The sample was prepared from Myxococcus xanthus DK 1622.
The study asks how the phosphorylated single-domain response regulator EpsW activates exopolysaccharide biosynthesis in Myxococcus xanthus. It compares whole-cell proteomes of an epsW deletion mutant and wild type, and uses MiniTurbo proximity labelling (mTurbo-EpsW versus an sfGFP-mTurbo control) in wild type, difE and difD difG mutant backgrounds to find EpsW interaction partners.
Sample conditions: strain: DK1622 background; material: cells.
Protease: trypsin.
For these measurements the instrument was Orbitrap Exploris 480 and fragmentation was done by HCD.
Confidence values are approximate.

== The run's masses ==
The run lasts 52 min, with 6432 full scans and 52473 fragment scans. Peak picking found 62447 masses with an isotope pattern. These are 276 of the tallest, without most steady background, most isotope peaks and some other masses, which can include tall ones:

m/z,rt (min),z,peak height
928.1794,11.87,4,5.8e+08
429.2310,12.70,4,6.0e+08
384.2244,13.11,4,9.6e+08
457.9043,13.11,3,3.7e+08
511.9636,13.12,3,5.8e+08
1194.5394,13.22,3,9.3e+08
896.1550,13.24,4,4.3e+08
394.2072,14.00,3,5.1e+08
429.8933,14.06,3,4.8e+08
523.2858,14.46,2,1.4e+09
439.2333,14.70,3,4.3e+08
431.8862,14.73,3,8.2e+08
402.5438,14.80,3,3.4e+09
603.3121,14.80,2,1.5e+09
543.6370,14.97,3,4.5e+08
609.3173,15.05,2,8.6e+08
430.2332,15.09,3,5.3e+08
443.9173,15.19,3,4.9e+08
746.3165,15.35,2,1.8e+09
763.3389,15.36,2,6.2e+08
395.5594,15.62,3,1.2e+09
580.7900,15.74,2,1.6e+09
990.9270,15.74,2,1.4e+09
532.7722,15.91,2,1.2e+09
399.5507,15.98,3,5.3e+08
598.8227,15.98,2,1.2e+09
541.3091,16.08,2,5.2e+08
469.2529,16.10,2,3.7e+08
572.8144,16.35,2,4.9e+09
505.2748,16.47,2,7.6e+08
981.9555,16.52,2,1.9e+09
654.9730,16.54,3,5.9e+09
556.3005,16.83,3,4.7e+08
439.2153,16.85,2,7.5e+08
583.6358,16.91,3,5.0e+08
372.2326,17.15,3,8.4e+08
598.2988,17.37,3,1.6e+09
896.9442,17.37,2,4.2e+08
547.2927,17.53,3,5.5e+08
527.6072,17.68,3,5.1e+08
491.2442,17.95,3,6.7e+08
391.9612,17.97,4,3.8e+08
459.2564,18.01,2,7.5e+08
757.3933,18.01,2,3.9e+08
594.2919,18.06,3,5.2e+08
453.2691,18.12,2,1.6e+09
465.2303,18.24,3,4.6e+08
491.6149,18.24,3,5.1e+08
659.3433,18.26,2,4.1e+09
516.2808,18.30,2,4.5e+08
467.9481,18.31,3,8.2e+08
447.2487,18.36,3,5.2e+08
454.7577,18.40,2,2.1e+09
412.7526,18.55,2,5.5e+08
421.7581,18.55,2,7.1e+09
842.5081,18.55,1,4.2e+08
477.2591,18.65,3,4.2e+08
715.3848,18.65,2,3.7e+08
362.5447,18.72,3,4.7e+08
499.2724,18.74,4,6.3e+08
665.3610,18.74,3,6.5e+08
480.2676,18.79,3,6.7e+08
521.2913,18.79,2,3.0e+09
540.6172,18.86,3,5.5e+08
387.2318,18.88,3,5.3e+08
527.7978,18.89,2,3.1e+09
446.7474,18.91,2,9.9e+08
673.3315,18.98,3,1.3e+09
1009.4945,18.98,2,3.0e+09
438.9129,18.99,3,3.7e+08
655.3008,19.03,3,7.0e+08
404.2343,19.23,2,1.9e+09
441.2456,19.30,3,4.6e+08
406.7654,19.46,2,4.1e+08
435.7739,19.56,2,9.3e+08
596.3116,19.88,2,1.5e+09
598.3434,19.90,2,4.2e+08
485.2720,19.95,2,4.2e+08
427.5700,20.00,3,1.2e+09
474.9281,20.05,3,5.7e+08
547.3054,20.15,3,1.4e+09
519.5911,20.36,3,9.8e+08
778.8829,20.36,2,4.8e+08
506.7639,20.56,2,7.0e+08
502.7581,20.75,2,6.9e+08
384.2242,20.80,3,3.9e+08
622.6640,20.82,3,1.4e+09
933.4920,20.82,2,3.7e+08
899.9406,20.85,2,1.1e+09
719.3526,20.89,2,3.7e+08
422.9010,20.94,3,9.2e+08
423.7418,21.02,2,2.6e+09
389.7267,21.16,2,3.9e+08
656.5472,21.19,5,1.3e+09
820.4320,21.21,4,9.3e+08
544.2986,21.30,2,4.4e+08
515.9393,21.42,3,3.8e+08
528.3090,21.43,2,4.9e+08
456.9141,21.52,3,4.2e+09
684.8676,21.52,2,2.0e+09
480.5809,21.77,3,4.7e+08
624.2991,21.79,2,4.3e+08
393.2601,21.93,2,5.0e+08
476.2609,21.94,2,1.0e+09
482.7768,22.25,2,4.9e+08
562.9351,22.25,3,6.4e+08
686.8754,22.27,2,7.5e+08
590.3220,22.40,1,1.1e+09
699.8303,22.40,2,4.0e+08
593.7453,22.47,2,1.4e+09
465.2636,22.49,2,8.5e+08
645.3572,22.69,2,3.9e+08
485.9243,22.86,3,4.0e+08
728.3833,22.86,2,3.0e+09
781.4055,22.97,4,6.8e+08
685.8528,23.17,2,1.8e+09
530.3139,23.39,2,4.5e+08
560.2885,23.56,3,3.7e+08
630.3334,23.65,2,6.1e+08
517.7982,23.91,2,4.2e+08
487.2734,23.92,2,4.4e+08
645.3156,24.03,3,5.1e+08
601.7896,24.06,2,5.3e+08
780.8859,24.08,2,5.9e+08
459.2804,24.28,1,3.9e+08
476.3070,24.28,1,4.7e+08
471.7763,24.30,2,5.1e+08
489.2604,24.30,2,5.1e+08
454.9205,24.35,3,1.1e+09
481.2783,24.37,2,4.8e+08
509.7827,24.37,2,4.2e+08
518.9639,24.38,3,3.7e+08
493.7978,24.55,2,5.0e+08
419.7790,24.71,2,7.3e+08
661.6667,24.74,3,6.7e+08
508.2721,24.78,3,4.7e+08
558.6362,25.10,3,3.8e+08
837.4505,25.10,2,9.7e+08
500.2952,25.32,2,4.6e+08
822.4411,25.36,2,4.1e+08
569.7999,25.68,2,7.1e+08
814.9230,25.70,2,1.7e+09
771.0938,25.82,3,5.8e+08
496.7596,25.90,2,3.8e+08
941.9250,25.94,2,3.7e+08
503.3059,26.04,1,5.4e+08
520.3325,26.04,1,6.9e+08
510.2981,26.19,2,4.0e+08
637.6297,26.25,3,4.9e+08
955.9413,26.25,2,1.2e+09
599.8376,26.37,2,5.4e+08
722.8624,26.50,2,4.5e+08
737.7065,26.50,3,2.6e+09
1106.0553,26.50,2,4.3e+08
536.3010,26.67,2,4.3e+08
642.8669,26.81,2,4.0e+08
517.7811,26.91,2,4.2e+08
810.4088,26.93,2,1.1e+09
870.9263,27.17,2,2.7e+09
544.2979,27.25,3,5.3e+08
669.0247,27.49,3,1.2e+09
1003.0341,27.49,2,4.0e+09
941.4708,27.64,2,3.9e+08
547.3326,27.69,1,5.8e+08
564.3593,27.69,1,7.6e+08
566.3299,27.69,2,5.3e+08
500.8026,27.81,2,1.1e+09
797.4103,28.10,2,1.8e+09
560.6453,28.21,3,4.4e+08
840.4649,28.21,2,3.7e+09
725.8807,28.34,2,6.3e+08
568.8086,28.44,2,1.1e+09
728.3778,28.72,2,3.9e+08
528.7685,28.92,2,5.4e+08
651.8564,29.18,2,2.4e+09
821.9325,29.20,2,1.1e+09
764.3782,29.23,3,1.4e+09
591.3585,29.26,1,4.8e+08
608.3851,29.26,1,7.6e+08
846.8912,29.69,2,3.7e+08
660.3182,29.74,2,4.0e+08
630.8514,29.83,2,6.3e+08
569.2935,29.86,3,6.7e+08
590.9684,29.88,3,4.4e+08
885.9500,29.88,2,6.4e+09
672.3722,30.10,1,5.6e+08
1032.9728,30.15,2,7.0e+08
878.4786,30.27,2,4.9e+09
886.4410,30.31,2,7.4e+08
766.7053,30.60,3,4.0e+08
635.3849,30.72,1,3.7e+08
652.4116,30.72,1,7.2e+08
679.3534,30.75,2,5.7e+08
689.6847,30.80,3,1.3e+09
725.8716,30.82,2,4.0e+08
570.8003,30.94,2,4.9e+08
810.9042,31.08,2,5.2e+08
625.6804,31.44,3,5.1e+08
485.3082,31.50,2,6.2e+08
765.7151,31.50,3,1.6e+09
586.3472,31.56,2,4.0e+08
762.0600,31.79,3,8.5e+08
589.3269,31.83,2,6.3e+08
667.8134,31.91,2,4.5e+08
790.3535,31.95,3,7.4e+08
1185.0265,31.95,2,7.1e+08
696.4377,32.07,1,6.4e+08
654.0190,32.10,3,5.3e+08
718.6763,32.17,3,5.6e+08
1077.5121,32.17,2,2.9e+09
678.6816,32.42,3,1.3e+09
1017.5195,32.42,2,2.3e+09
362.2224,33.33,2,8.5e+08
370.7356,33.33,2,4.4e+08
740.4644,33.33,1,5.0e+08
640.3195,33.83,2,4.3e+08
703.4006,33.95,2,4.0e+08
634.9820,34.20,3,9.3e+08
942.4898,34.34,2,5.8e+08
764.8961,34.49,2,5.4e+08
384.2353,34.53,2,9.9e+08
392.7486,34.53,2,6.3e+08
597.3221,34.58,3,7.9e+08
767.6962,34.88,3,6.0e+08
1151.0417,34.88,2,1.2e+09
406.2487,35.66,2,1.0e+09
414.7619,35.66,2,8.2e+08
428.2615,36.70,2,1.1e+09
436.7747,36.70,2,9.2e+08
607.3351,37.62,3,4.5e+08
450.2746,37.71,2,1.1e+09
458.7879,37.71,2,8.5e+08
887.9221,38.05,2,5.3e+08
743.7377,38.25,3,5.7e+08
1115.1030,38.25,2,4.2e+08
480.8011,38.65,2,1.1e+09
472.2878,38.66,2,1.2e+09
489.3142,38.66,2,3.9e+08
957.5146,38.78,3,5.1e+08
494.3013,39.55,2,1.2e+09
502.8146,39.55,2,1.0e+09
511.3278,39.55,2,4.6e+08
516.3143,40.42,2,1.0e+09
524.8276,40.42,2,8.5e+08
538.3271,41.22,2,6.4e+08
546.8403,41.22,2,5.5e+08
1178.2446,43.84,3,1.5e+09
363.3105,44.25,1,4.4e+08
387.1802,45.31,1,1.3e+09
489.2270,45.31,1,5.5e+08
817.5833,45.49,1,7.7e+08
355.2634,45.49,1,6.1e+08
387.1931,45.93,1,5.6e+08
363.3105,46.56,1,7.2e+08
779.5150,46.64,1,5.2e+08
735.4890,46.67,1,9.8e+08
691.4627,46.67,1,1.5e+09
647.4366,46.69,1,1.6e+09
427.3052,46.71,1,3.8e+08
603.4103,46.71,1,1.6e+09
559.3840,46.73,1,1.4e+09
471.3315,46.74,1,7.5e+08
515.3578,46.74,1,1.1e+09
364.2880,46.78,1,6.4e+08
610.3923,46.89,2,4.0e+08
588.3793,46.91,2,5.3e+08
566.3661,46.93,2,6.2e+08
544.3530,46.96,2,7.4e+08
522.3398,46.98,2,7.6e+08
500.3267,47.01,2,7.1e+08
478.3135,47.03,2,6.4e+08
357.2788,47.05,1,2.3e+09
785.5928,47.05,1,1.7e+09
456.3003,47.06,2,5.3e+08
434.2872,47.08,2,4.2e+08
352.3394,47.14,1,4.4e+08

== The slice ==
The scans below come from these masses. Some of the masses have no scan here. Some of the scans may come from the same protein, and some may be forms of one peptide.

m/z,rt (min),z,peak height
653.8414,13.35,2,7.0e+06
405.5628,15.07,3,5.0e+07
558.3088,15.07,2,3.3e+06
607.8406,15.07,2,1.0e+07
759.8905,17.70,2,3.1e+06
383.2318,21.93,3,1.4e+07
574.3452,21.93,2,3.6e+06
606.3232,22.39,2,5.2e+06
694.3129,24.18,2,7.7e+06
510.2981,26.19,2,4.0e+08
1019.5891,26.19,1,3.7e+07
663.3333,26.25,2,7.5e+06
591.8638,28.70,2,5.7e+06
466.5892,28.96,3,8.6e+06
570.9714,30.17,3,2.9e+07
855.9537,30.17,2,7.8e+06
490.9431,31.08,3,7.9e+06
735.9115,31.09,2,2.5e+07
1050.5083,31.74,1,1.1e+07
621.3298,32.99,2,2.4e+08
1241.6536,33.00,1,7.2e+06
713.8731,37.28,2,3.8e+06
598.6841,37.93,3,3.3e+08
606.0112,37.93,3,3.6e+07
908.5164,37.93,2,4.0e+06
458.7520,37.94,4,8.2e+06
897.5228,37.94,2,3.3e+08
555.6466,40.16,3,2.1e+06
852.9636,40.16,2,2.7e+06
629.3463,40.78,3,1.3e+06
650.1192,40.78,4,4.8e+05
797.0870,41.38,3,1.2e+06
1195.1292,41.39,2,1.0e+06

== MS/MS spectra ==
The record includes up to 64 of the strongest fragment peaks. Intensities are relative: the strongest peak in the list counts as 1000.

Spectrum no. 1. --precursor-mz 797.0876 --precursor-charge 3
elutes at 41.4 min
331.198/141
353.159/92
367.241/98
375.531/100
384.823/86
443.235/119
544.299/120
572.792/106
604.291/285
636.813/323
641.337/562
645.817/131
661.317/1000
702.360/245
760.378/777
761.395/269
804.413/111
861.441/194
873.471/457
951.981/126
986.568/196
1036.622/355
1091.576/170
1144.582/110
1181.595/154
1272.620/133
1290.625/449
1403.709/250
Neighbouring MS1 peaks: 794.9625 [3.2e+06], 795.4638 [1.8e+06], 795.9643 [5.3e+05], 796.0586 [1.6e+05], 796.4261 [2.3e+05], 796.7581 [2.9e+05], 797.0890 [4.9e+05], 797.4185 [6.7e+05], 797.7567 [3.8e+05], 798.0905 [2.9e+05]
What each peak is: 331.198 y3, 604.291 y6, 661.317 y7, 873.471 y9, 1290.625 b13, 1403.709 b14, 1272.620 b13-H2O
Top candidate: IAGDVGAEVTFTEILLVGGSESPK (confidence 90%)

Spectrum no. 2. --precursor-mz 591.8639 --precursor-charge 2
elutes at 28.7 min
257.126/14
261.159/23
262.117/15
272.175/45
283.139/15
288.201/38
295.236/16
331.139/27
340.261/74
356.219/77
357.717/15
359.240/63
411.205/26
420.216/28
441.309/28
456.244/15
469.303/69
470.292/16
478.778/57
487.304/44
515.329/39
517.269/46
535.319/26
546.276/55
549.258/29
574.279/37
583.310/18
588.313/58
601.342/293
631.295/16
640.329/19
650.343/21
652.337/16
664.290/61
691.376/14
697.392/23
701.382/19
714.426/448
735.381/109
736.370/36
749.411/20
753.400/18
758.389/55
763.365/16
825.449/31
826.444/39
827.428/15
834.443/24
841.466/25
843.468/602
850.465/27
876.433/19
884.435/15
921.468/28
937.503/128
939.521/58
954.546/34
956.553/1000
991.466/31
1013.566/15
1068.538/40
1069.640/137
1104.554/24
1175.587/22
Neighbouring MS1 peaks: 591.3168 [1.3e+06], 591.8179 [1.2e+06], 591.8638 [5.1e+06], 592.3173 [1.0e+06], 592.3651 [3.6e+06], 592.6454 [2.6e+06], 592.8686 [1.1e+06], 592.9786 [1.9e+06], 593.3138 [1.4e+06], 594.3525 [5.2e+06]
What each peak is: 288.201 y2, 359.240 y3, 487.304 y4, 601.342 y5, 714.426 y6, 357.717 y6^2+, 843.468 y7, 956.553 y8, 478.778 y8^2+, 1069.640 y9, 535.319 y9^2+, 340.261 b3, 469.303 b4, 697.392 y6-NH3, 825.449 y7-H2O, 826.444 y7-NH3, 939.521 y8-NH3, 441.309 a4, 356.219 int(LLE)
Top candidate: ILLEINQAIR (confidence 99%)

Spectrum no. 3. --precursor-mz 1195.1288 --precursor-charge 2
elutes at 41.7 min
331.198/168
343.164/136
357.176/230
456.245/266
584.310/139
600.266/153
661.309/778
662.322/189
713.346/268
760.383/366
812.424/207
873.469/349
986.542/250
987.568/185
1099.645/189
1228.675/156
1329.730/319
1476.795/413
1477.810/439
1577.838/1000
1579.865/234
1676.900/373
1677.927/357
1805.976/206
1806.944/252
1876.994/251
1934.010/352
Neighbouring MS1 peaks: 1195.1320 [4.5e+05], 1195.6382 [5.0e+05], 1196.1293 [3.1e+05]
Same neutral mass as scan 1, at another charge and at about the same time. The peaks in common include that scan's y3, y7 and y9.
What each peak is: 331.198 y3, 661.309 y7, 760.383 y8, 873.469 y9, 986.542 y10, 1099.645 y11, 1228.675 y12, 1329.730 y13, 1476.795 y14, 1577.838 y15, 1676.900 y16, 1805.976 y17, 1876.994 y18, 1934.010 y19, 357.176 b4, 456.245 b5, 584.310 b7, 713.346 b8, 812.424 b9, 1477.810 y14 M+1
Top candidate: IAGDVGAEVTFTEILLVGGSESPK (confidence 99%)

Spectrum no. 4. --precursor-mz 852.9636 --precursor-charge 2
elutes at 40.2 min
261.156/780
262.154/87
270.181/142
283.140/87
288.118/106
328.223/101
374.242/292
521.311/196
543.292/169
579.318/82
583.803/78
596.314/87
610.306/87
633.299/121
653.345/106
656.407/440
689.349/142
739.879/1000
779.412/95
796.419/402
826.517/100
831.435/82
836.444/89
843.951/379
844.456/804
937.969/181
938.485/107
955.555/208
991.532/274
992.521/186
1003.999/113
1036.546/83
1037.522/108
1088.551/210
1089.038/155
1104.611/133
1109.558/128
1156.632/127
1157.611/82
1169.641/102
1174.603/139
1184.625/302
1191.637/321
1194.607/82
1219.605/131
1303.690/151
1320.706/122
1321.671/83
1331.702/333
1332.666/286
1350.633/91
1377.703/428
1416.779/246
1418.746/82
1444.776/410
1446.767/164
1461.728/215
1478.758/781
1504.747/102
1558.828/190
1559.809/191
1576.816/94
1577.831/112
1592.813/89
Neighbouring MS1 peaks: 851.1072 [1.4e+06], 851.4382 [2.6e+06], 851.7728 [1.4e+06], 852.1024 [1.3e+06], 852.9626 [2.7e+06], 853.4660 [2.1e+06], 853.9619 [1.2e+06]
What each peak is: -
Top candidate: no peptide assigned

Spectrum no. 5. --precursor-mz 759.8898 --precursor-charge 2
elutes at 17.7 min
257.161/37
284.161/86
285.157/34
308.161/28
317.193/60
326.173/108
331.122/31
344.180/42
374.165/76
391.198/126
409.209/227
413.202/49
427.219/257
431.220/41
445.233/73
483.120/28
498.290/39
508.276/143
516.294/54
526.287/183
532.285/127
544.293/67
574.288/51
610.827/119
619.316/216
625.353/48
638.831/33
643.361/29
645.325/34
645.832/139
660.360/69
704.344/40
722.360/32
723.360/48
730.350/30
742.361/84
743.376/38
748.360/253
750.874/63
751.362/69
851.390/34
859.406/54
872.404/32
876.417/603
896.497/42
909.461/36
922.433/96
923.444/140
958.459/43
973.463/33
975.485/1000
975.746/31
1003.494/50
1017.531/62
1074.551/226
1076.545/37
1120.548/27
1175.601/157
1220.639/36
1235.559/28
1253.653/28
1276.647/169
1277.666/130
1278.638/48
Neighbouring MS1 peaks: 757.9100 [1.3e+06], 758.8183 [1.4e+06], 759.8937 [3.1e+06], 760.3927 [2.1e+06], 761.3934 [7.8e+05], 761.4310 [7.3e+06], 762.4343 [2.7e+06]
What each peak is: 317.193 y3, 532.285 y5, 619.316 y6, 748.360 y7, 876.417 y8, 975.485 y9, 1175.601 y11, 1276.647 y12, 638.831 y12^2+, 344.180 b3, 445.233 b4, 544.293 b5, 643.361 b6, 730.350 y7-H2O, 958.459 y9-NH3, 326.173 b3-H2O, 427.219 b4-H2O, 526.287 b5-H2O, 625.353 b6-H2O, 374.165 int(SSQA)
Top candidate: EITTVVQESSQAAR (confidence 99%)

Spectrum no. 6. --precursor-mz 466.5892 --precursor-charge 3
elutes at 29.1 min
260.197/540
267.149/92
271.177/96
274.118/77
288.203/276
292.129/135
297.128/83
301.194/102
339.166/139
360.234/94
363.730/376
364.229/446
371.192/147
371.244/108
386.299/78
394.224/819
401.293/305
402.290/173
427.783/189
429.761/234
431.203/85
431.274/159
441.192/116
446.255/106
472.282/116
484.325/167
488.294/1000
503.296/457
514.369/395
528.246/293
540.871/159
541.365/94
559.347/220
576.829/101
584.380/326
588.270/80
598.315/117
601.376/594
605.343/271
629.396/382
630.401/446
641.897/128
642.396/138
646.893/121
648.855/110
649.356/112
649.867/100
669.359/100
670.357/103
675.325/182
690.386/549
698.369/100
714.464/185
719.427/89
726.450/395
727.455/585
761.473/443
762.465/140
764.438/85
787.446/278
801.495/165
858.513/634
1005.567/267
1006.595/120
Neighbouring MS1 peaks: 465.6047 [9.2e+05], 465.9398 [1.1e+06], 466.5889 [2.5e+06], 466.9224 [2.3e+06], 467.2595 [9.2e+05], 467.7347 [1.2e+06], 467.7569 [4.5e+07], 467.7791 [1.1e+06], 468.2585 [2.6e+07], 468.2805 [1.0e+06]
What each peak is: 360.234 y3, 431.274 y4, 488.294 y5, 601.376 y6, 301.194 y6^2+, 714.464 y7, 801.495 y8, 858.513 y9, 429.761 y9^2+, 1005.567 y10, 503.296 y10^2+, 576.829 y11^2+, 605.343 y12^2+, 648.855 y13^2+, 274.118 int(SGF-H2O), 292.129 int(SGF), 649.356 y13^2+ M+1
Top candidate: TSGFFGSLLGAGKR (confidence 99%)
Likely interfering peptide: LQELNAPDIIIR, charge 3, m/z 465.61; its peaks: 288.203 y2, 371.192 b3, 514.369 y4, 629.396 y5, 669.359 b6, 726.450 y6

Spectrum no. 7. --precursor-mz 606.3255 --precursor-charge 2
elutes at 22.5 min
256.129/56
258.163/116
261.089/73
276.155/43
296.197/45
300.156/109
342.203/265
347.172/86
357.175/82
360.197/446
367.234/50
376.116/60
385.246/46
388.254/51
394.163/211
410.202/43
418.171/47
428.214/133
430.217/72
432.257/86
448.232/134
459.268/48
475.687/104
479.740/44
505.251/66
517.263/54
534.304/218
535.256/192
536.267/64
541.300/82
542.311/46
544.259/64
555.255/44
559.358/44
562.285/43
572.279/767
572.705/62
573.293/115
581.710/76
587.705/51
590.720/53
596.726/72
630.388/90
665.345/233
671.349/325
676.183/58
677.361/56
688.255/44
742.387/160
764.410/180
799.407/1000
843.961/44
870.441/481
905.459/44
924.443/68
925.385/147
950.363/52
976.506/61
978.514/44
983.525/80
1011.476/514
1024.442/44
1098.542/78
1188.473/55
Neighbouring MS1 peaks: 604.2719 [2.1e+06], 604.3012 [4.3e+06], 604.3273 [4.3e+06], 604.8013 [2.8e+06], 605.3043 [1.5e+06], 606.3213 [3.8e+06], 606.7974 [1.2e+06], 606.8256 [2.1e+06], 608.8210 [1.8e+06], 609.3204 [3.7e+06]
What each peak is: 360.197 y3, 572.279 y5, 671.349 y6, 742.387 y7, 799.407 y8, 870.441 y9, 983.525 y10, 1098.542 y11, 342.203 b3, 541.300 b6, 555.255 y5-NH3, 300.156 int(DLA), 357.175 int(DLAG)
Top candidate: LDLAGAVPDANR (confidence 99%)

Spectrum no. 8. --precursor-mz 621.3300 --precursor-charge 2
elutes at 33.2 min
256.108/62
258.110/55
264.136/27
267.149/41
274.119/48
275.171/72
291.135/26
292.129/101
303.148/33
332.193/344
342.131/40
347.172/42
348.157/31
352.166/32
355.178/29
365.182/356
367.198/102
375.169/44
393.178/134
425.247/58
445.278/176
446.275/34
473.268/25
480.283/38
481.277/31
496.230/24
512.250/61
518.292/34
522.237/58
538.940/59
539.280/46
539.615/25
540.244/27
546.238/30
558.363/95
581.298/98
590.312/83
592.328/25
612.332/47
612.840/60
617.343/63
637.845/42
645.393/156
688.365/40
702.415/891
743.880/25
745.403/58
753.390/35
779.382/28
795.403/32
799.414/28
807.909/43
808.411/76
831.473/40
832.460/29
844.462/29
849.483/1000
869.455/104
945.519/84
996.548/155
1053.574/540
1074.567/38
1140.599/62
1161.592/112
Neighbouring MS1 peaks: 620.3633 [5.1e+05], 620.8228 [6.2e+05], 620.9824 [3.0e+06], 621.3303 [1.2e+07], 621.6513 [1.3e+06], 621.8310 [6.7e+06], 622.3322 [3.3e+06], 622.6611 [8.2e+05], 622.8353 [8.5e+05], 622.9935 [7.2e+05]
Against scan 6, this peptide measures about 156.10 Da lighter. Moved by the same mass: that scan's y4 to 275.171 (y3 here), y5 to 332.193 (y4 here), y6 to 445.278 (y5 here), y7 to 558.363 (y6 here), y8 to 645.393 (y7 here).
What each peak is: 275.171 y3, 332.193 y4, 445.278 y5, 558.363 y6, 645.393 y7, 702.415 y8, 849.483 y9, 425.247 y9^2+, 996.548 y10, 1053.574 y11, 1140.599 y12, 393.178 b4, 540.244 b5, 831.473 y9-H2O, 832.460 y9-NH3, 375.169 b4-H2O, 522.237 b5-H2O, 365.182 a4, 512.250 a5, 274.119 int(SGF-H2O), 292.129 int(SGF), 352.166 int(GFF)
Top candidate: TSGFFGSLLGAGK (confidence 99%)

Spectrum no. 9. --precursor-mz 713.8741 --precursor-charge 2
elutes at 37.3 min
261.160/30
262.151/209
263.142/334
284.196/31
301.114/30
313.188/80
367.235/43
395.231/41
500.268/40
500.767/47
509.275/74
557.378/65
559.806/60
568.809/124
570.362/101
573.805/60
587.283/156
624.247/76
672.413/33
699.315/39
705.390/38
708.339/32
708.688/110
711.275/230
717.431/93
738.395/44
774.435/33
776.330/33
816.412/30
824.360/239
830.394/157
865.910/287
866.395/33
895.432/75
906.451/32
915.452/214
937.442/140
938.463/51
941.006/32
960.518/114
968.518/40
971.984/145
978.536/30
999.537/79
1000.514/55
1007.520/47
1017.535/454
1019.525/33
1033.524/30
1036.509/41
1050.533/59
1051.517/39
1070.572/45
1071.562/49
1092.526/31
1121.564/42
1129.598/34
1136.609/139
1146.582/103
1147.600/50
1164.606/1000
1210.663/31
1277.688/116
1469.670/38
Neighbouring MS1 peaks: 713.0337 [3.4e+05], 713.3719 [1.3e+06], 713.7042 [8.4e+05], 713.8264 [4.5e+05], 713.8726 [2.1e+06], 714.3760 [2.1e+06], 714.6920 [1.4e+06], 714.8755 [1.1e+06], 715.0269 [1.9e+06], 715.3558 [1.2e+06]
What each peak is: 263.142 y2, 570.362 b6, 717.431 b7, 960.518 b10, 1017.535 b11, 509.275 b11^2+, 1164.606 b12, 1277.688 b13, 999.537 b11-H2O, 1000.514 b11-NH3, 500.268 b11-H2O^2+, 1146.582 b12-H2O, 573.805 b12-H2O^2+, 1136.609 a12, 261.160 int(LF), 301.114 int(GGEG), 500.767 b11-H2O^2+ M+1
Top candidate: KLGTGLFGGEGFIM (confidence 99%)

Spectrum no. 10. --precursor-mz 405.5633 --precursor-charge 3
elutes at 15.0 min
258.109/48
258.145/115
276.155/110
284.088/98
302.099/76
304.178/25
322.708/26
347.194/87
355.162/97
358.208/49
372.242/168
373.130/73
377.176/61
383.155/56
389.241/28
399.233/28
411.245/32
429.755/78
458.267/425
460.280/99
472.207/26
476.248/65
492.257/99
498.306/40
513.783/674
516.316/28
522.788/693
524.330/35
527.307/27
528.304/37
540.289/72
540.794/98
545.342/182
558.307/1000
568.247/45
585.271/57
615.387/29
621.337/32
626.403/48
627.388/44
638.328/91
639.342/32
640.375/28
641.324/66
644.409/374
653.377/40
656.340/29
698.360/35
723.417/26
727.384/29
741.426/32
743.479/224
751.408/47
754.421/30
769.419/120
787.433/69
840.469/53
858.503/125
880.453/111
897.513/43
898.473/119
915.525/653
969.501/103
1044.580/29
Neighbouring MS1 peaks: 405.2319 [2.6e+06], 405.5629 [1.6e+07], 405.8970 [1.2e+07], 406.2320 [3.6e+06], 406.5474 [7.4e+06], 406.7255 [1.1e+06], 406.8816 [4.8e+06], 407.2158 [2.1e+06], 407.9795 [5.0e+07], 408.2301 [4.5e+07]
What each peak is: 276.155 y2, 389.241 y3, 545.342 y4, 644.409 y5, 322.708 y5^2+, 743.479 y6, 372.242 y6^2+, 858.503 y7, 429.755 y7^2+, 915.525 y8, 458.267 y8^2+, 522.788 y9^2+, 558.307 y10^2+, 472.207 b5, 258.145 y2-H2O, 626.403 y5-H2O, 627.388 y5-NH3, 897.513 y8-H2O, 513.783 y9-H2O^2+, 258.109 int(AEG), 284.088 int(EGD-H2O), 302.099 int(EGD), 399.233 int(RIE), 498.306 int(VRIE)
Top candidate: VAEGDVVRIEK (confidence 99%)

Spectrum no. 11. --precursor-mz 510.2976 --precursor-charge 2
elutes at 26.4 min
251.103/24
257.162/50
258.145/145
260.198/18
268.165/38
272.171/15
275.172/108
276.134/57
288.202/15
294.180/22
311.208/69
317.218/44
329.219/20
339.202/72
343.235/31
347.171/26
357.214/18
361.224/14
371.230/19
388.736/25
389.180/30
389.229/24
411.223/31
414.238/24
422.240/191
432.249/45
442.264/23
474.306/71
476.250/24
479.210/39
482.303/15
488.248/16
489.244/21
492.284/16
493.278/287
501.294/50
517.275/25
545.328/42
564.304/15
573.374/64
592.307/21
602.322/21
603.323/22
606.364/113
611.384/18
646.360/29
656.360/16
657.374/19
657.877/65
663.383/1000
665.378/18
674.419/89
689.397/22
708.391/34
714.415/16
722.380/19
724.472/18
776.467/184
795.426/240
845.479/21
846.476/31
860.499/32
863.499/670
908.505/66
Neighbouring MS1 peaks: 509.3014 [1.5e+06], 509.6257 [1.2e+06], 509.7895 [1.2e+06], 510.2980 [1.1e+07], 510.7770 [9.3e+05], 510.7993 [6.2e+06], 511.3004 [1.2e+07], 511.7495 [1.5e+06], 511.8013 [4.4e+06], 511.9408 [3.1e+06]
What each peak is: 275.172 y2, 422.240 y3, 493.278 y4, 606.364 y5, 663.383 y6, 776.467 y7, 388.736 y7^2+, 863.499 y8, 432.249 y8^2+, 357.214 b4, 414.238 b5, 257.162 y2-H2O, 258.145 y2-NH3, 476.250 y4-NH3, 646.360 y6-NH3, 846.476 y8-NH3, 339.202 b4-H2O, 329.219 a4, 501.294 p-H2O^2+, 276.134 int(FQ), 347.171 int(AFQ), 371.230 int(SLGI)
Top candidate: GVSLGIAFQK (confidence 99%)

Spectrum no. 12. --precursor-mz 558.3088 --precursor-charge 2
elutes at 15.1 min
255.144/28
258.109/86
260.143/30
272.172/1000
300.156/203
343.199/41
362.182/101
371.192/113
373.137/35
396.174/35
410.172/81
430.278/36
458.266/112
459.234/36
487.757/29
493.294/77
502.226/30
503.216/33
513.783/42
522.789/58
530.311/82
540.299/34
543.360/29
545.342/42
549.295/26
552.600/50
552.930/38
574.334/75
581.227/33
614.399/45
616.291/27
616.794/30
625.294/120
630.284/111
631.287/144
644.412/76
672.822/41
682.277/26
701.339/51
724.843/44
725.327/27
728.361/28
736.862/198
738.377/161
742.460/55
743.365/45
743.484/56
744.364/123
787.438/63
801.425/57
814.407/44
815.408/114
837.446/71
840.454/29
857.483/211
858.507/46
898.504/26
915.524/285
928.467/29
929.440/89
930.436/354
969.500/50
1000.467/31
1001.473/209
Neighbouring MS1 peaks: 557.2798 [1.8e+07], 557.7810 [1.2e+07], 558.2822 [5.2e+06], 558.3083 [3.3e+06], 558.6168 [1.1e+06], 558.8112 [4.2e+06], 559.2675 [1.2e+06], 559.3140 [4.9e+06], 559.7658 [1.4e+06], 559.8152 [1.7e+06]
Against scan 10, this peptide measures about 99.07 Da lighter. The two peak together, so the shorter may have broken off the longer in the ion source. Recurring here: scan 10's y4, y5, y6, y7, y8, y8^2+ and y9^2+. Moved by the same mass: that scan's b5 to 373.137 (b4 here).
What each peak is: 545.342 y4, 644.412 y5, 743.484 y6, 858.507 y7, 915.524 y8, 458.266 y8^2+, 522.789 y9^2+, 258.109 b3, 373.137 b4, 840.454 b8, 969.500 b9, 898.504 y8-NH3, 513.783 y9-H2O^2+, 549.295 p-H2O^2+
Top candidate: AEGDVVRIEK (confidence 99%)

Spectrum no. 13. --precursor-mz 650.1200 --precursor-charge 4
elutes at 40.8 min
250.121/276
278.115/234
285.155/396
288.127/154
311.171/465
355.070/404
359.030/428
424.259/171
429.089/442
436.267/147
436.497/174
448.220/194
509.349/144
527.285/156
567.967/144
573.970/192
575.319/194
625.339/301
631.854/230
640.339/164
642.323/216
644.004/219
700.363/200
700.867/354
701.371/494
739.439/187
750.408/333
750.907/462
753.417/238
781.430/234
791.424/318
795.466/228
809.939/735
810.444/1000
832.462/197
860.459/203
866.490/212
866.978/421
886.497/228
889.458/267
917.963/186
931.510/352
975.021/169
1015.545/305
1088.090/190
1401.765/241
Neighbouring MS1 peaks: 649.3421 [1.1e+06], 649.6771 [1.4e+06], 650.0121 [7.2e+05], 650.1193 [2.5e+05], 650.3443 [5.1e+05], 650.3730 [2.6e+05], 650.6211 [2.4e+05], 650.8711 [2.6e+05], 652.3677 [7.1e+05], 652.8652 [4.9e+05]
What each peak is: 575.319 y11^2+, 631.854 y12^2+, 781.430 y15^2+, 809.939 y16^2+, 1088.090 y21^2+, 866.490 b8, 810.444 y16^2+ M+1
Top candidate: IIPVNLSELGGELIAQKDSFLAAAK (confidence 90%)

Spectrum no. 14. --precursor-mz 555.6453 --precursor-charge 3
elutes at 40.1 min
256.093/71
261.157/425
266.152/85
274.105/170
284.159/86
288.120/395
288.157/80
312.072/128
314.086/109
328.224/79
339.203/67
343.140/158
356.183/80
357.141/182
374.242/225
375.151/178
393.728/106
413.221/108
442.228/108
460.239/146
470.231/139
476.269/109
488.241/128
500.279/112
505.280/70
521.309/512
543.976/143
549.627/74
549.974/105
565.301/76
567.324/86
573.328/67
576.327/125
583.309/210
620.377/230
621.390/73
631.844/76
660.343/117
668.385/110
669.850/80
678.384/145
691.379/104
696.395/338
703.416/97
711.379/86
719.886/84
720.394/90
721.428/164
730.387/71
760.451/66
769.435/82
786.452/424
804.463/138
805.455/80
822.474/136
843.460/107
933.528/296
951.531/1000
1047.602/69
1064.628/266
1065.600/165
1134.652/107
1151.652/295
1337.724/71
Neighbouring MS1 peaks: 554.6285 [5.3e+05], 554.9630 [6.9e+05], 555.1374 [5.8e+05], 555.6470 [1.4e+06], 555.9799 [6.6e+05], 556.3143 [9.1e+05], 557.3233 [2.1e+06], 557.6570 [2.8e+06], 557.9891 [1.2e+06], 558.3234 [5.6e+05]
What each peak is: 261.157 y2, 374.242 y3, 521.309 y4, 620.377 y5, 721.428 y6, 804.463 y7, 951.531 y8, 476.269 y8^2+, 1064.628 y9, 1151.652 y10, 576.327 y10^2+, 1337.724 y12, 719.886 y13^2+, 328.224 b3, 703.416 y6-H2O, 786.452 y7-H2O, 393.728 y7-H2O^2+, 933.528 y8-H2O, 1047.602 y9-NH3, 567.324 y10-H2O^2+, 631.844 y11-H2O^2+, 711.379 y13-NH3^2+, 583.309 b6-H2O, 696.395 b7-H2O, 843.460 b8-H2O, 549.974 p-NH3^3+, 256.093 int(GES-H2O), 274.105 int(GES), 288.120 int(TGE), 375.151 int(TGES), 720.394 y13^2+ M+1
Top candidate: LLTGESLFT(-h2o)TVFLNK (confidence 55%) / LLTGES(-h2o)LFTTVFLNK (confidence 20%)
The peaks do not settle the modification site.

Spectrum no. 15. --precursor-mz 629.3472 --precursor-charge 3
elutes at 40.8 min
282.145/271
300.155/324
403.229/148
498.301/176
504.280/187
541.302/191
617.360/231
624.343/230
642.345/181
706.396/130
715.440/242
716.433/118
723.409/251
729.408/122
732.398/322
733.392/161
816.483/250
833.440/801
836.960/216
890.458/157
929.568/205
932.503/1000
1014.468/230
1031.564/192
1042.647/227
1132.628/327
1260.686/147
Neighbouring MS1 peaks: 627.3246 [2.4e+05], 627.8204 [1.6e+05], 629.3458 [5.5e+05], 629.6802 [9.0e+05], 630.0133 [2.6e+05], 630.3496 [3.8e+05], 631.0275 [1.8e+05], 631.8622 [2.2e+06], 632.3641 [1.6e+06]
What each peak is: 403.229 y4, 504.280 y5, 617.360 y6, 732.398 y7, 833.440 y8, 932.503 y9, 1031.564 y10, 1132.628 y11, 1260.686 y12, 836.960 y16^2+, 729.408 y14-NH3^2+, 282.145 int(PTT-H2O), 300.155 int(PTT), 541.302 int(PTTIQ), 642.345 int(PTTIQT)
Top candidate: NVPTTIQTVVTDLTNAAK (confidence 99%)

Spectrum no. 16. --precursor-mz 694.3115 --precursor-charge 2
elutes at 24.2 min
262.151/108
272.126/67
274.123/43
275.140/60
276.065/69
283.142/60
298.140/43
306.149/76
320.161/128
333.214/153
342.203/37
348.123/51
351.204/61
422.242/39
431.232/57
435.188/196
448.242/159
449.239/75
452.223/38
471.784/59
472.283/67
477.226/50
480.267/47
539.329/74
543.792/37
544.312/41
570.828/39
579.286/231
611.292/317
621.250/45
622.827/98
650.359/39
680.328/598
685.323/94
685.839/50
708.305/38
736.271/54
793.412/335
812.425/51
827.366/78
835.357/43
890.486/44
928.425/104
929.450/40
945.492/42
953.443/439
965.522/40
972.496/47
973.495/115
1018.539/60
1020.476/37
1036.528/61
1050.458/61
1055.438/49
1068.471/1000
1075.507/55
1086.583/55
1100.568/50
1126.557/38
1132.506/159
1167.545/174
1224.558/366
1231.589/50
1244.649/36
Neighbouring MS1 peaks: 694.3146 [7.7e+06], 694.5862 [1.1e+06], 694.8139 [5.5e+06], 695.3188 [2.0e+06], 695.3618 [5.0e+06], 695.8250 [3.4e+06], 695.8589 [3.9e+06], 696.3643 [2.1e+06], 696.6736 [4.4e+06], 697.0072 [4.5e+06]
What each peak is: 333.214 y3, 448.242 y4, 579.286 y5, 680.328 y6, 793.412 y7, 953.443 y8, 477.226 y8^2+, 1068.471 y9, 1167.545 y10, 1224.558 y11, 320.161 b3, 435.188 b4, 708.305 b6, 1050.458 y9-H2O, 272.126 int(GVD), 274.123 int(C(cam)L), 276.065 int(DC(cam)), 348.123 int(TMD)
Top candidate: YGVDC(cam)LTMDVSK (confidence 90%)

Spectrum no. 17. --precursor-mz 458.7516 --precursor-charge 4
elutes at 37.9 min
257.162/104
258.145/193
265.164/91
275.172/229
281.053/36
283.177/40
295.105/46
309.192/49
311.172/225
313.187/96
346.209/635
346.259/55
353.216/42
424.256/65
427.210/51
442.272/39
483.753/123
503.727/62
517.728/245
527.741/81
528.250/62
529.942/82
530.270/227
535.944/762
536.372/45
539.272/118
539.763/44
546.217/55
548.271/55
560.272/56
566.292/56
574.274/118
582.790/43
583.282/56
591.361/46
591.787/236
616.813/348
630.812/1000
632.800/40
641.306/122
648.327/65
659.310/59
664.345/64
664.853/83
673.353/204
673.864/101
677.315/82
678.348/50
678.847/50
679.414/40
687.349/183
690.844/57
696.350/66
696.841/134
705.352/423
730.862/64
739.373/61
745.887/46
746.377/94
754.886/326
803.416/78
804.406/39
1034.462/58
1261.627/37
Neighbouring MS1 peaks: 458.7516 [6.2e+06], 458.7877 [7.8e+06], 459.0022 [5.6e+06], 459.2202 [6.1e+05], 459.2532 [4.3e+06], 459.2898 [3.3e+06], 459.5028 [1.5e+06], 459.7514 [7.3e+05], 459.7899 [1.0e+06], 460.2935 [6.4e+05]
What each peak is: 275.172 y2, 346.209 y3, 739.373 y6, 427.210 y8^2+, 483.753 y9^2+, 548.271 y10^2+, 591.787 y11^2+, 648.327 y12^2+, 705.352 y13^2+, 754.886 y14^2+, 803.416 y15^2+, 257.162 y2-H2O, 258.145 y2-NH3, 442.272 y4-NH3, 539.272 y10-H2O^2+, 539.763 y10-NH3^2+, 582.790 y11-H2O^2+, 583.282 y11-NH3^2+, 696.350 y13-H2O^2+, 696.841 y13-NH3^2+, 745.887 y14-H2O^2+, 746.377 y14-NH3^2+, 311.172 int(PVN), 313.187 int(IAQ), 424.256 int(IPVN)
Top candidate: IIPVNLSELGGELIAQK and a calcium ion in place of two protons (+37.947 Da), position not fixed by the fragments (confidence 90%)

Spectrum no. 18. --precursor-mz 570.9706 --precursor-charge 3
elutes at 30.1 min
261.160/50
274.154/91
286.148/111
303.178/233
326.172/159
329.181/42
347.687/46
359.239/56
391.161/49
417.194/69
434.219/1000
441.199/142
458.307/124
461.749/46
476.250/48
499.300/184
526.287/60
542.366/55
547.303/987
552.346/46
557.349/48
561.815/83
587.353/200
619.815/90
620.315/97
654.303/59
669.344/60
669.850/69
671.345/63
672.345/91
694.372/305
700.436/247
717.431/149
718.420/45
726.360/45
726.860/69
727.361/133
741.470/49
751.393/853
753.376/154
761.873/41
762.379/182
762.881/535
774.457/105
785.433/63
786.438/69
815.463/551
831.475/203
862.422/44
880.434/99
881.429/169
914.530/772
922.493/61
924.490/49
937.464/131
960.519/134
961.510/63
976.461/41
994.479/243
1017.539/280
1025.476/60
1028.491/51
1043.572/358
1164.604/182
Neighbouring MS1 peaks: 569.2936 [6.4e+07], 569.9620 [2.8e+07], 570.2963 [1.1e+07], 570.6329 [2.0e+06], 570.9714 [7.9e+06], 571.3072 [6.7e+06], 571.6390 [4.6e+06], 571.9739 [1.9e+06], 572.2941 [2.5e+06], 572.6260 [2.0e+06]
Relative to scan 9, this peptide measures about 284.16 Da heavier. Shared peaks include scan 9's b7, b10, b11 and b12. Moved by the same mass: scan 9's y2 to 547.303 (y4 here).
What each peak is: 303.178 y2, 434.219 y3, 547.303 y4, 274.154 y4^2+, 694.372 y5, 347.687 y5^2+, 751.393 y6, 880.434 y7, 937.464 y8, 994.479 y9, 717.431 b7, 774.457 b8, 831.475 b9, 960.519 b10, 1017.539 b11, 1164.604 b12, 286.148 y2-NH3, 417.194 y3-NH3, 862.422 y7-H2O, 976.461 y9-H2O, 726.360 y14-H2O^2+, 552.346 b6-H2O, 261.160 int(LF), 329.181 int(LGTG), 391.161 int(FGGE), 726.860 y14-H2O^2+ M+1
Top candidate: KLGTGLFGGEGFIMQR (confidence 99%)

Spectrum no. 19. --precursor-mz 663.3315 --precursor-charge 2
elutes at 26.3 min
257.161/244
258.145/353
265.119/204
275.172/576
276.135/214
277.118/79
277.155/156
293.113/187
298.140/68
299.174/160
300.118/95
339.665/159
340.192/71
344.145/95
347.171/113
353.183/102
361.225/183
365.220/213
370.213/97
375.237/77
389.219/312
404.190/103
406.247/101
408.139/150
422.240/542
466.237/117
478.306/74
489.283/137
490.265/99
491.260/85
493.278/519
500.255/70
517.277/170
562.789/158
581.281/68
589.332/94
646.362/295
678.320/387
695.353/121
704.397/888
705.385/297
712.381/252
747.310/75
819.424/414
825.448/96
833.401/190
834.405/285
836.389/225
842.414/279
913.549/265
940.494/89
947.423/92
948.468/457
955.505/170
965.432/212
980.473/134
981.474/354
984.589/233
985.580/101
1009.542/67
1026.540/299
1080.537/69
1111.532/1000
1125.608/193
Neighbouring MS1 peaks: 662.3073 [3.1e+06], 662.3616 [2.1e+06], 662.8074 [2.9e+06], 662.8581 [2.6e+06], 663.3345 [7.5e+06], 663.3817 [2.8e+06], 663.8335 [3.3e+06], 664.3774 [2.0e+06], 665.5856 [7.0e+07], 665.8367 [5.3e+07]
What each peak is: 365.220 y3, 478.306 y4, 704.397 y6, 819.424 y7, 948.468 y8, 1111.532 y9, 589.332 y5-H2O, 408.139 int(YED)
Top candidate: TLYEDPEIFAK (confidence 90%)
Likely interfering peptide: AQVALFNAATYR, charge 2, m/z 662.85; its peaks: 299.174 b3, 842.414 y7, 955.505 y8, 1026.540 y9, 1125.608 y10

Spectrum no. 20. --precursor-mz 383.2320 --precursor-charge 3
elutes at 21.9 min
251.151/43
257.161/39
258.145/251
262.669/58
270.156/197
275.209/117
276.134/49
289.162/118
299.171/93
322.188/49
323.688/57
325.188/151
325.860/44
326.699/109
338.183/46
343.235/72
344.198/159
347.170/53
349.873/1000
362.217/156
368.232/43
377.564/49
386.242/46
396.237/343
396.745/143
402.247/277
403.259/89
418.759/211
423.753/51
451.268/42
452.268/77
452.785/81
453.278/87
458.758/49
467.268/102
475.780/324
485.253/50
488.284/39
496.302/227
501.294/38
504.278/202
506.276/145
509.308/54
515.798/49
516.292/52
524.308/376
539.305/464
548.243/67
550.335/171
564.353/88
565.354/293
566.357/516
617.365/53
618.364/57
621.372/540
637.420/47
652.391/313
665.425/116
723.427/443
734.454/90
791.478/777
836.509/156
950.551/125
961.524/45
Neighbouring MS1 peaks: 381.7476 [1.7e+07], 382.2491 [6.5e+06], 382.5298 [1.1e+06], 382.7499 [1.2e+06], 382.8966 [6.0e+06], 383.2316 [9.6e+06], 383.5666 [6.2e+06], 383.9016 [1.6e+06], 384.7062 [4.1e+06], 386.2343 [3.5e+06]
Relative to scan 11, the neutral mass is about 128.09 Da heavier. Moved by the same mass: scan 11's y2 to 403.259 (y3 here), y3 to 550.335 (y4 here), y4 to 621.372 (y5 here), y5 to 734.454 (y6 here), y6 to 791.478 (y7 here).
What each peak is: 275.209 y2, 403.259 y3, 550.335 y4, 621.372 y5, 734.454 y6, 791.478 y7, 396.237 y7^2+, 452.785 y8^2+, 496.302 y9^2+, 501.294 b10^2+, 386.242 y3-NH3, 509.308 b6-H2O, 377.564 p-NH3^3+, 258.145 int(SLG), 347.170 int(AFQ)
Top candidate: GVSLGIAFQKK (confidence 99%)
Likely interfering peptide: VPNLAIHLNR, charge 3, m/z 382.90; its peaks: 289.162 y2, 402.247 y3, 539.305 y4, 652.391 y5, 723.427 y6, 836.509 y7, 950.551 y8

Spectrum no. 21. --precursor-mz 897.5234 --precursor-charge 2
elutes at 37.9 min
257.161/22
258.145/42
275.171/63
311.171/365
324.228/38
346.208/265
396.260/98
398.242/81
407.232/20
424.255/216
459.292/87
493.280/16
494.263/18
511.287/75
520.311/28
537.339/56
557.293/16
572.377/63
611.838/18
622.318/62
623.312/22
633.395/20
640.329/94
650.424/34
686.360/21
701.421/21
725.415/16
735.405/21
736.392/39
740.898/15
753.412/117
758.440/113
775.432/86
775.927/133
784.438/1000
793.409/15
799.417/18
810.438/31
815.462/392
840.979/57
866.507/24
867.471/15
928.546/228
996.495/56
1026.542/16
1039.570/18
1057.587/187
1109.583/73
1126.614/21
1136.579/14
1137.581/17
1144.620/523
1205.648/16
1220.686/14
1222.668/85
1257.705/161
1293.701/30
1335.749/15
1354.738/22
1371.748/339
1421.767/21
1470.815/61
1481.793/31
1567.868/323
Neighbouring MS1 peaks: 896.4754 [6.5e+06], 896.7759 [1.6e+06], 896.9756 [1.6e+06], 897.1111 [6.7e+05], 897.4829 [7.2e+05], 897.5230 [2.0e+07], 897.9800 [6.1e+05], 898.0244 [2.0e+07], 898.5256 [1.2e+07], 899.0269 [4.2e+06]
Relative to scan 17, the neutral mass is about 37.95 Da lighter. Shared peaks include that scan's y2 and y3. Moved by the same mass, divided by the ion's charge: that scan's y6 to 701.421, y15^2+ to 784.438.
What each peak is: 275.171 y2, 346.208 y3, 459.292 y4, 572.377 y5, 701.421 y6, 758.440 y7, 815.462 y8, 928.546 y9, 1057.587 y10, 1144.620 y11, 1257.705 y12, 1371.748 y13, 1470.815 y14, 1567.868 y15, 784.438 y15^2+, 840.979 y16^2+, 324.228 b3, 537.339 b5, 650.424 b6, 1222.668 b12, 1335.749 b13, 257.161 y2-H2O, 258.145 y2-NH3, 1039.570 y10-H2O, 1126.614 y11-H2O, 775.432 y15-H2O^2+, 775.927 y15-NH3^2+, 520.311 b5-NH3, 633.395 b6-NH3, 1205.648 b12-NH3, 311.171 int(PVN), 424.255 int(IPVN), 511.287 int(PVNLS), 640.329 int(PVNLSE)
Top candidate: IIPVNLSELGGELIAQK (confidence 99%)

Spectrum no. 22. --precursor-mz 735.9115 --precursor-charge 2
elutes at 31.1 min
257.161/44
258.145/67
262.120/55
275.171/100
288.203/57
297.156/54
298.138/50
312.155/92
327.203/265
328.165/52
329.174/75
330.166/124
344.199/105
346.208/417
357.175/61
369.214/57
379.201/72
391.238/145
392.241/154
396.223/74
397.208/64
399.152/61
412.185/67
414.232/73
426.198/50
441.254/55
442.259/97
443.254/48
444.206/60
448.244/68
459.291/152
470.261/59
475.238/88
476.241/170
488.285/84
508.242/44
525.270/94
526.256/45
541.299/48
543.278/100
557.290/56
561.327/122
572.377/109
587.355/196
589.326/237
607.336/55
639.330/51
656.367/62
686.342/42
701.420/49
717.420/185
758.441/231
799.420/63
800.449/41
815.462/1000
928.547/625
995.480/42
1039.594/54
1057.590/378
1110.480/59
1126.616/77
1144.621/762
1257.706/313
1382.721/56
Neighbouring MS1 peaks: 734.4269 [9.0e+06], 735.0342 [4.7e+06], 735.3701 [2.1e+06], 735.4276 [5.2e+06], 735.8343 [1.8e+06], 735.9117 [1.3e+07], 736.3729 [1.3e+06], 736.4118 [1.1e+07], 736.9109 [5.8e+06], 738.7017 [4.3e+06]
Relative to scan 21, the neutral mass is about 323.22 Da lighter. Recurring here: that scan's y5, y6, y7, y8, y9, y10, y11 and y12. Moved by the same mass: scan 21's b6 to 327.203 (b3 here).
What each peak is: 275.171 y2, 346.208 y3, 459.291 y4, 572.377 y5, 701.420 y6, 758.441 y7, 815.462 y8, 928.547 y9, 1057.590 y10, 1144.621 y11, 1257.706 y12, 327.203 b3, 414.232 b4, 543.278 b5, 656.367 b6, 257.161 y2-H2O, 258.145 y2-NH3, 1126.616 y11-H2O, 396.223 b4-H2O, 397.208 b4-NH3, 525.270 b5-H2O, 526.256 b5-NH3, 639.330 b6-NH3, 312.155 int(LSE-H2O), 330.166 int(LSE), 357.175 int(ELGG), 443.254 int(LSEL), 444.206 int(NLSE)
Top candidate: VNLSELGGELIAQK (confidence 99%)

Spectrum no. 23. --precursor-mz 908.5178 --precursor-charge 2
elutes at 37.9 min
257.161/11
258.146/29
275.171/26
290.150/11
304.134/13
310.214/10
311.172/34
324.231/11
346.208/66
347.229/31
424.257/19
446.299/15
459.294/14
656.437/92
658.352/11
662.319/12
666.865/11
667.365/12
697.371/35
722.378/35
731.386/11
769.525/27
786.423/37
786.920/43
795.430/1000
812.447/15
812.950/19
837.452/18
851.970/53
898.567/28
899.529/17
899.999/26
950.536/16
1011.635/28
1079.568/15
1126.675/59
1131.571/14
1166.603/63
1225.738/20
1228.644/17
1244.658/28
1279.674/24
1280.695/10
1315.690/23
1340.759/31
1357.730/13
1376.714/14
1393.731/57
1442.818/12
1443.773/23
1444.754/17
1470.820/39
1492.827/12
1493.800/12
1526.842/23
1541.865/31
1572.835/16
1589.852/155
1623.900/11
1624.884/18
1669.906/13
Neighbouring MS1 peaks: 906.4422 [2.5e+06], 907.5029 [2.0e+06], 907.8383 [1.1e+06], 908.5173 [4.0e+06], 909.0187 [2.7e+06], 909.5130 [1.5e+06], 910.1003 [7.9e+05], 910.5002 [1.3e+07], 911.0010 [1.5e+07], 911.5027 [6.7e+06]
Relative to scan 21, this peptide measures about 21.99 Da heavier. The peaks in common include that scan's b3, y2, y3 and y4. Shifted by that mass: scan 21's b12 to 1244.658, b13 to 1357.730, y8 to 837.452, y9 to 950.536, y10 to 1079.568.
What each peak is: 275.171 y2, 346.208 y3, 459.294 y4, 837.452 y8, 950.536 y9, 1079.568 y10, 1166.603 y11, 1279.674 y12, 1393.731 y13, 697.371 y13^2+, 1492.827 y14, 1589.852 y15, 795.430 y15^2+, 851.970 y16^2+, 324.231 b3, 1244.658 b12, 1357.730 b13, 1470.820 b14, 1541.865 b15, 1669.906 b16, 257.161 y2-H2O, 258.146 y2-NH3, 1376.714 y13-NH3, 1572.835 y15-NH3, 786.423 y15-H2O^2+, 786.920 y15-NH3^2+, 1442.818 a14, 899.999 p-NH3^2+, 310.214 int(IPV), 311.172 int(PVN), 424.257 int(IPVN)
Top candidate: IIPVNLSELGGELIAQK + a sodium ion in place of a proton (+21.982 Da) (site open) (confidence 90%)

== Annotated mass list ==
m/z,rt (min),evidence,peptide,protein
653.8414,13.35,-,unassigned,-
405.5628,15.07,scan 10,VAEGDVVRIEK,rplU
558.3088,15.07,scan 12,AEGDVVRIEK,rplU
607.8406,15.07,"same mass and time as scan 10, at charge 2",VAEGDVVRIEK,rplU
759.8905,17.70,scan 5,EITTVVQESSQAAR,Methyl-accepting chemotaxis protein (Q1DFW6)
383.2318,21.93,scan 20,GVSLGIAFQKK,TIGR00266 family protein (Q1DF90)
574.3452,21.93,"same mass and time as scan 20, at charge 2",GVSLGIAFQKK,TIGR00266 family protein (Q1DF90)
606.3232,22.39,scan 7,LDLAGAVPDANR,Methyl-accepting chemotaxis protein (Q1DFW6)
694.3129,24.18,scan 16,YGVDC(cam)LTMDVSK,Deoxynucleoside kinase family protein (Q1D963)
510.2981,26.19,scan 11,GVSLGIAFQK,TIGR00266 family protein (Q1DF90)
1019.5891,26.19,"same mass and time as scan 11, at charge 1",GVSLGIAFQK,TIGR00266 family protein (Q1DF90)
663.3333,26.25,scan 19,TLYEDPEIFAK,Deoxynucleoside kinase family protein (Q1D963)
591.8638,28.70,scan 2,ILLEINQAIR,Methyl-accepting chemotaxis protein (Q1DFW6)
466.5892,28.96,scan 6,TSGFFGSLLGAGKR,TIGR00266 family protein (Q1DF90)
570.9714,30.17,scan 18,KLGTGLFGGEGFIMQR,TIGR00266 family protein (Q1DF90)
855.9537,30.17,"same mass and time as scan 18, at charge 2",KLGTGLFGGEGFIMQR,TIGR00266 family protein (Q1DF90)
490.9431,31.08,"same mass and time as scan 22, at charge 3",VNLSELGGELIAQK,TIGR00266 family protein (Q1DF90)
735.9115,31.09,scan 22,VNLSELGGELIAQK,TIGR00266 family protein (Q1DF90)
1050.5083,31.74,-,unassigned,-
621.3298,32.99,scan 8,TSGFFGSLLGAGK,TIGR00266 family protein (Q1DF90)
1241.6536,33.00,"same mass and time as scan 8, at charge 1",TSGFFGSLLGAGK,TIGR00266 family protein (Q1DF90)
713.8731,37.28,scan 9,KLGTGLFGGEGFIM,TIGR00266 family protein (Q1DF90)
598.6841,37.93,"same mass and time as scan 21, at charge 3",IIPVNLSELGGELIAQK,TIGR00266 family protein (Q1DF90)
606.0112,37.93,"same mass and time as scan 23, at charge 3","IIPVNLSELGGELIAQK, carrying a sodium ion in place of a proton (+21.982 Da) at an undetermined site",TIGR00266 family protein (Q1DF90)
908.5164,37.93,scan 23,IIPVNLSELGGELIAQK with a sodium ion in place of a proton (+21.982 Da) (unlocalised),TIGR00266 family protein (Q1DF90)
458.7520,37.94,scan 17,IIPVNLSELGGELIAQK with a calcium ion in place of two protons (+37.947 Da) (unlocalised),TIGR00266 family protein (Q1DF90)
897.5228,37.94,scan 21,IIPVNLSELGGELIAQK,TIGR00266 family protein (Q1DF90)
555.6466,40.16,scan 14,LLTGESLFT(-h2o)TVFLNK (uncertain),"TIGR00266 family protein (Q1DF90), if the peptide is right"
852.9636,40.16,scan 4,unassigned,-
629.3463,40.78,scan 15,NVPTTIQTVVTDLTNAAK,Methyl-accepting chemotaxis protein (Q1DFW6)
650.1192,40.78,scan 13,IIPVNLSELGGELIAQKDSFLAAAK,TIGR00266 family protein (Q1DF90)
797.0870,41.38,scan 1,IAGDVGAEVTFTEILLVGGSESPK,rplU
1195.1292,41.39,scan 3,IAGDVGAEVTFTEILLVGGSESPK,rplU

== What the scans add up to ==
- Scans 1, 3, 10 and 12: 3 peptides of Large ribosomal subunit protein bL21 (rplU, Q1DC97). These scans cover residues 14-48 of its 102 residues.
- Scans 2, 5, 7 and 15: 4 peptides of Methyl-accepting chemotaxis protein (MXAN_0174, Q1DFW6). These scans cover residues 91-102, 250-267, 419-428 and 457-470 of its 530 residues.
- Scans 6, 8, 9, 11, 13, 17, 18, 20, 21, 22 and 23: 9 peptides of TIGR00266 family protein (MXAN_0412, Q1DF90). These scans cover residues 56-69 and 102-152 of its 265 residues. Scan 14 may belong here too.
- Scans 16 and 19: 2 peptides of Deoxynucleoside kinase family protein (MXAN_2591, Q1D963). These scans cover residues 89-99 and 181-192 of its 213 residues.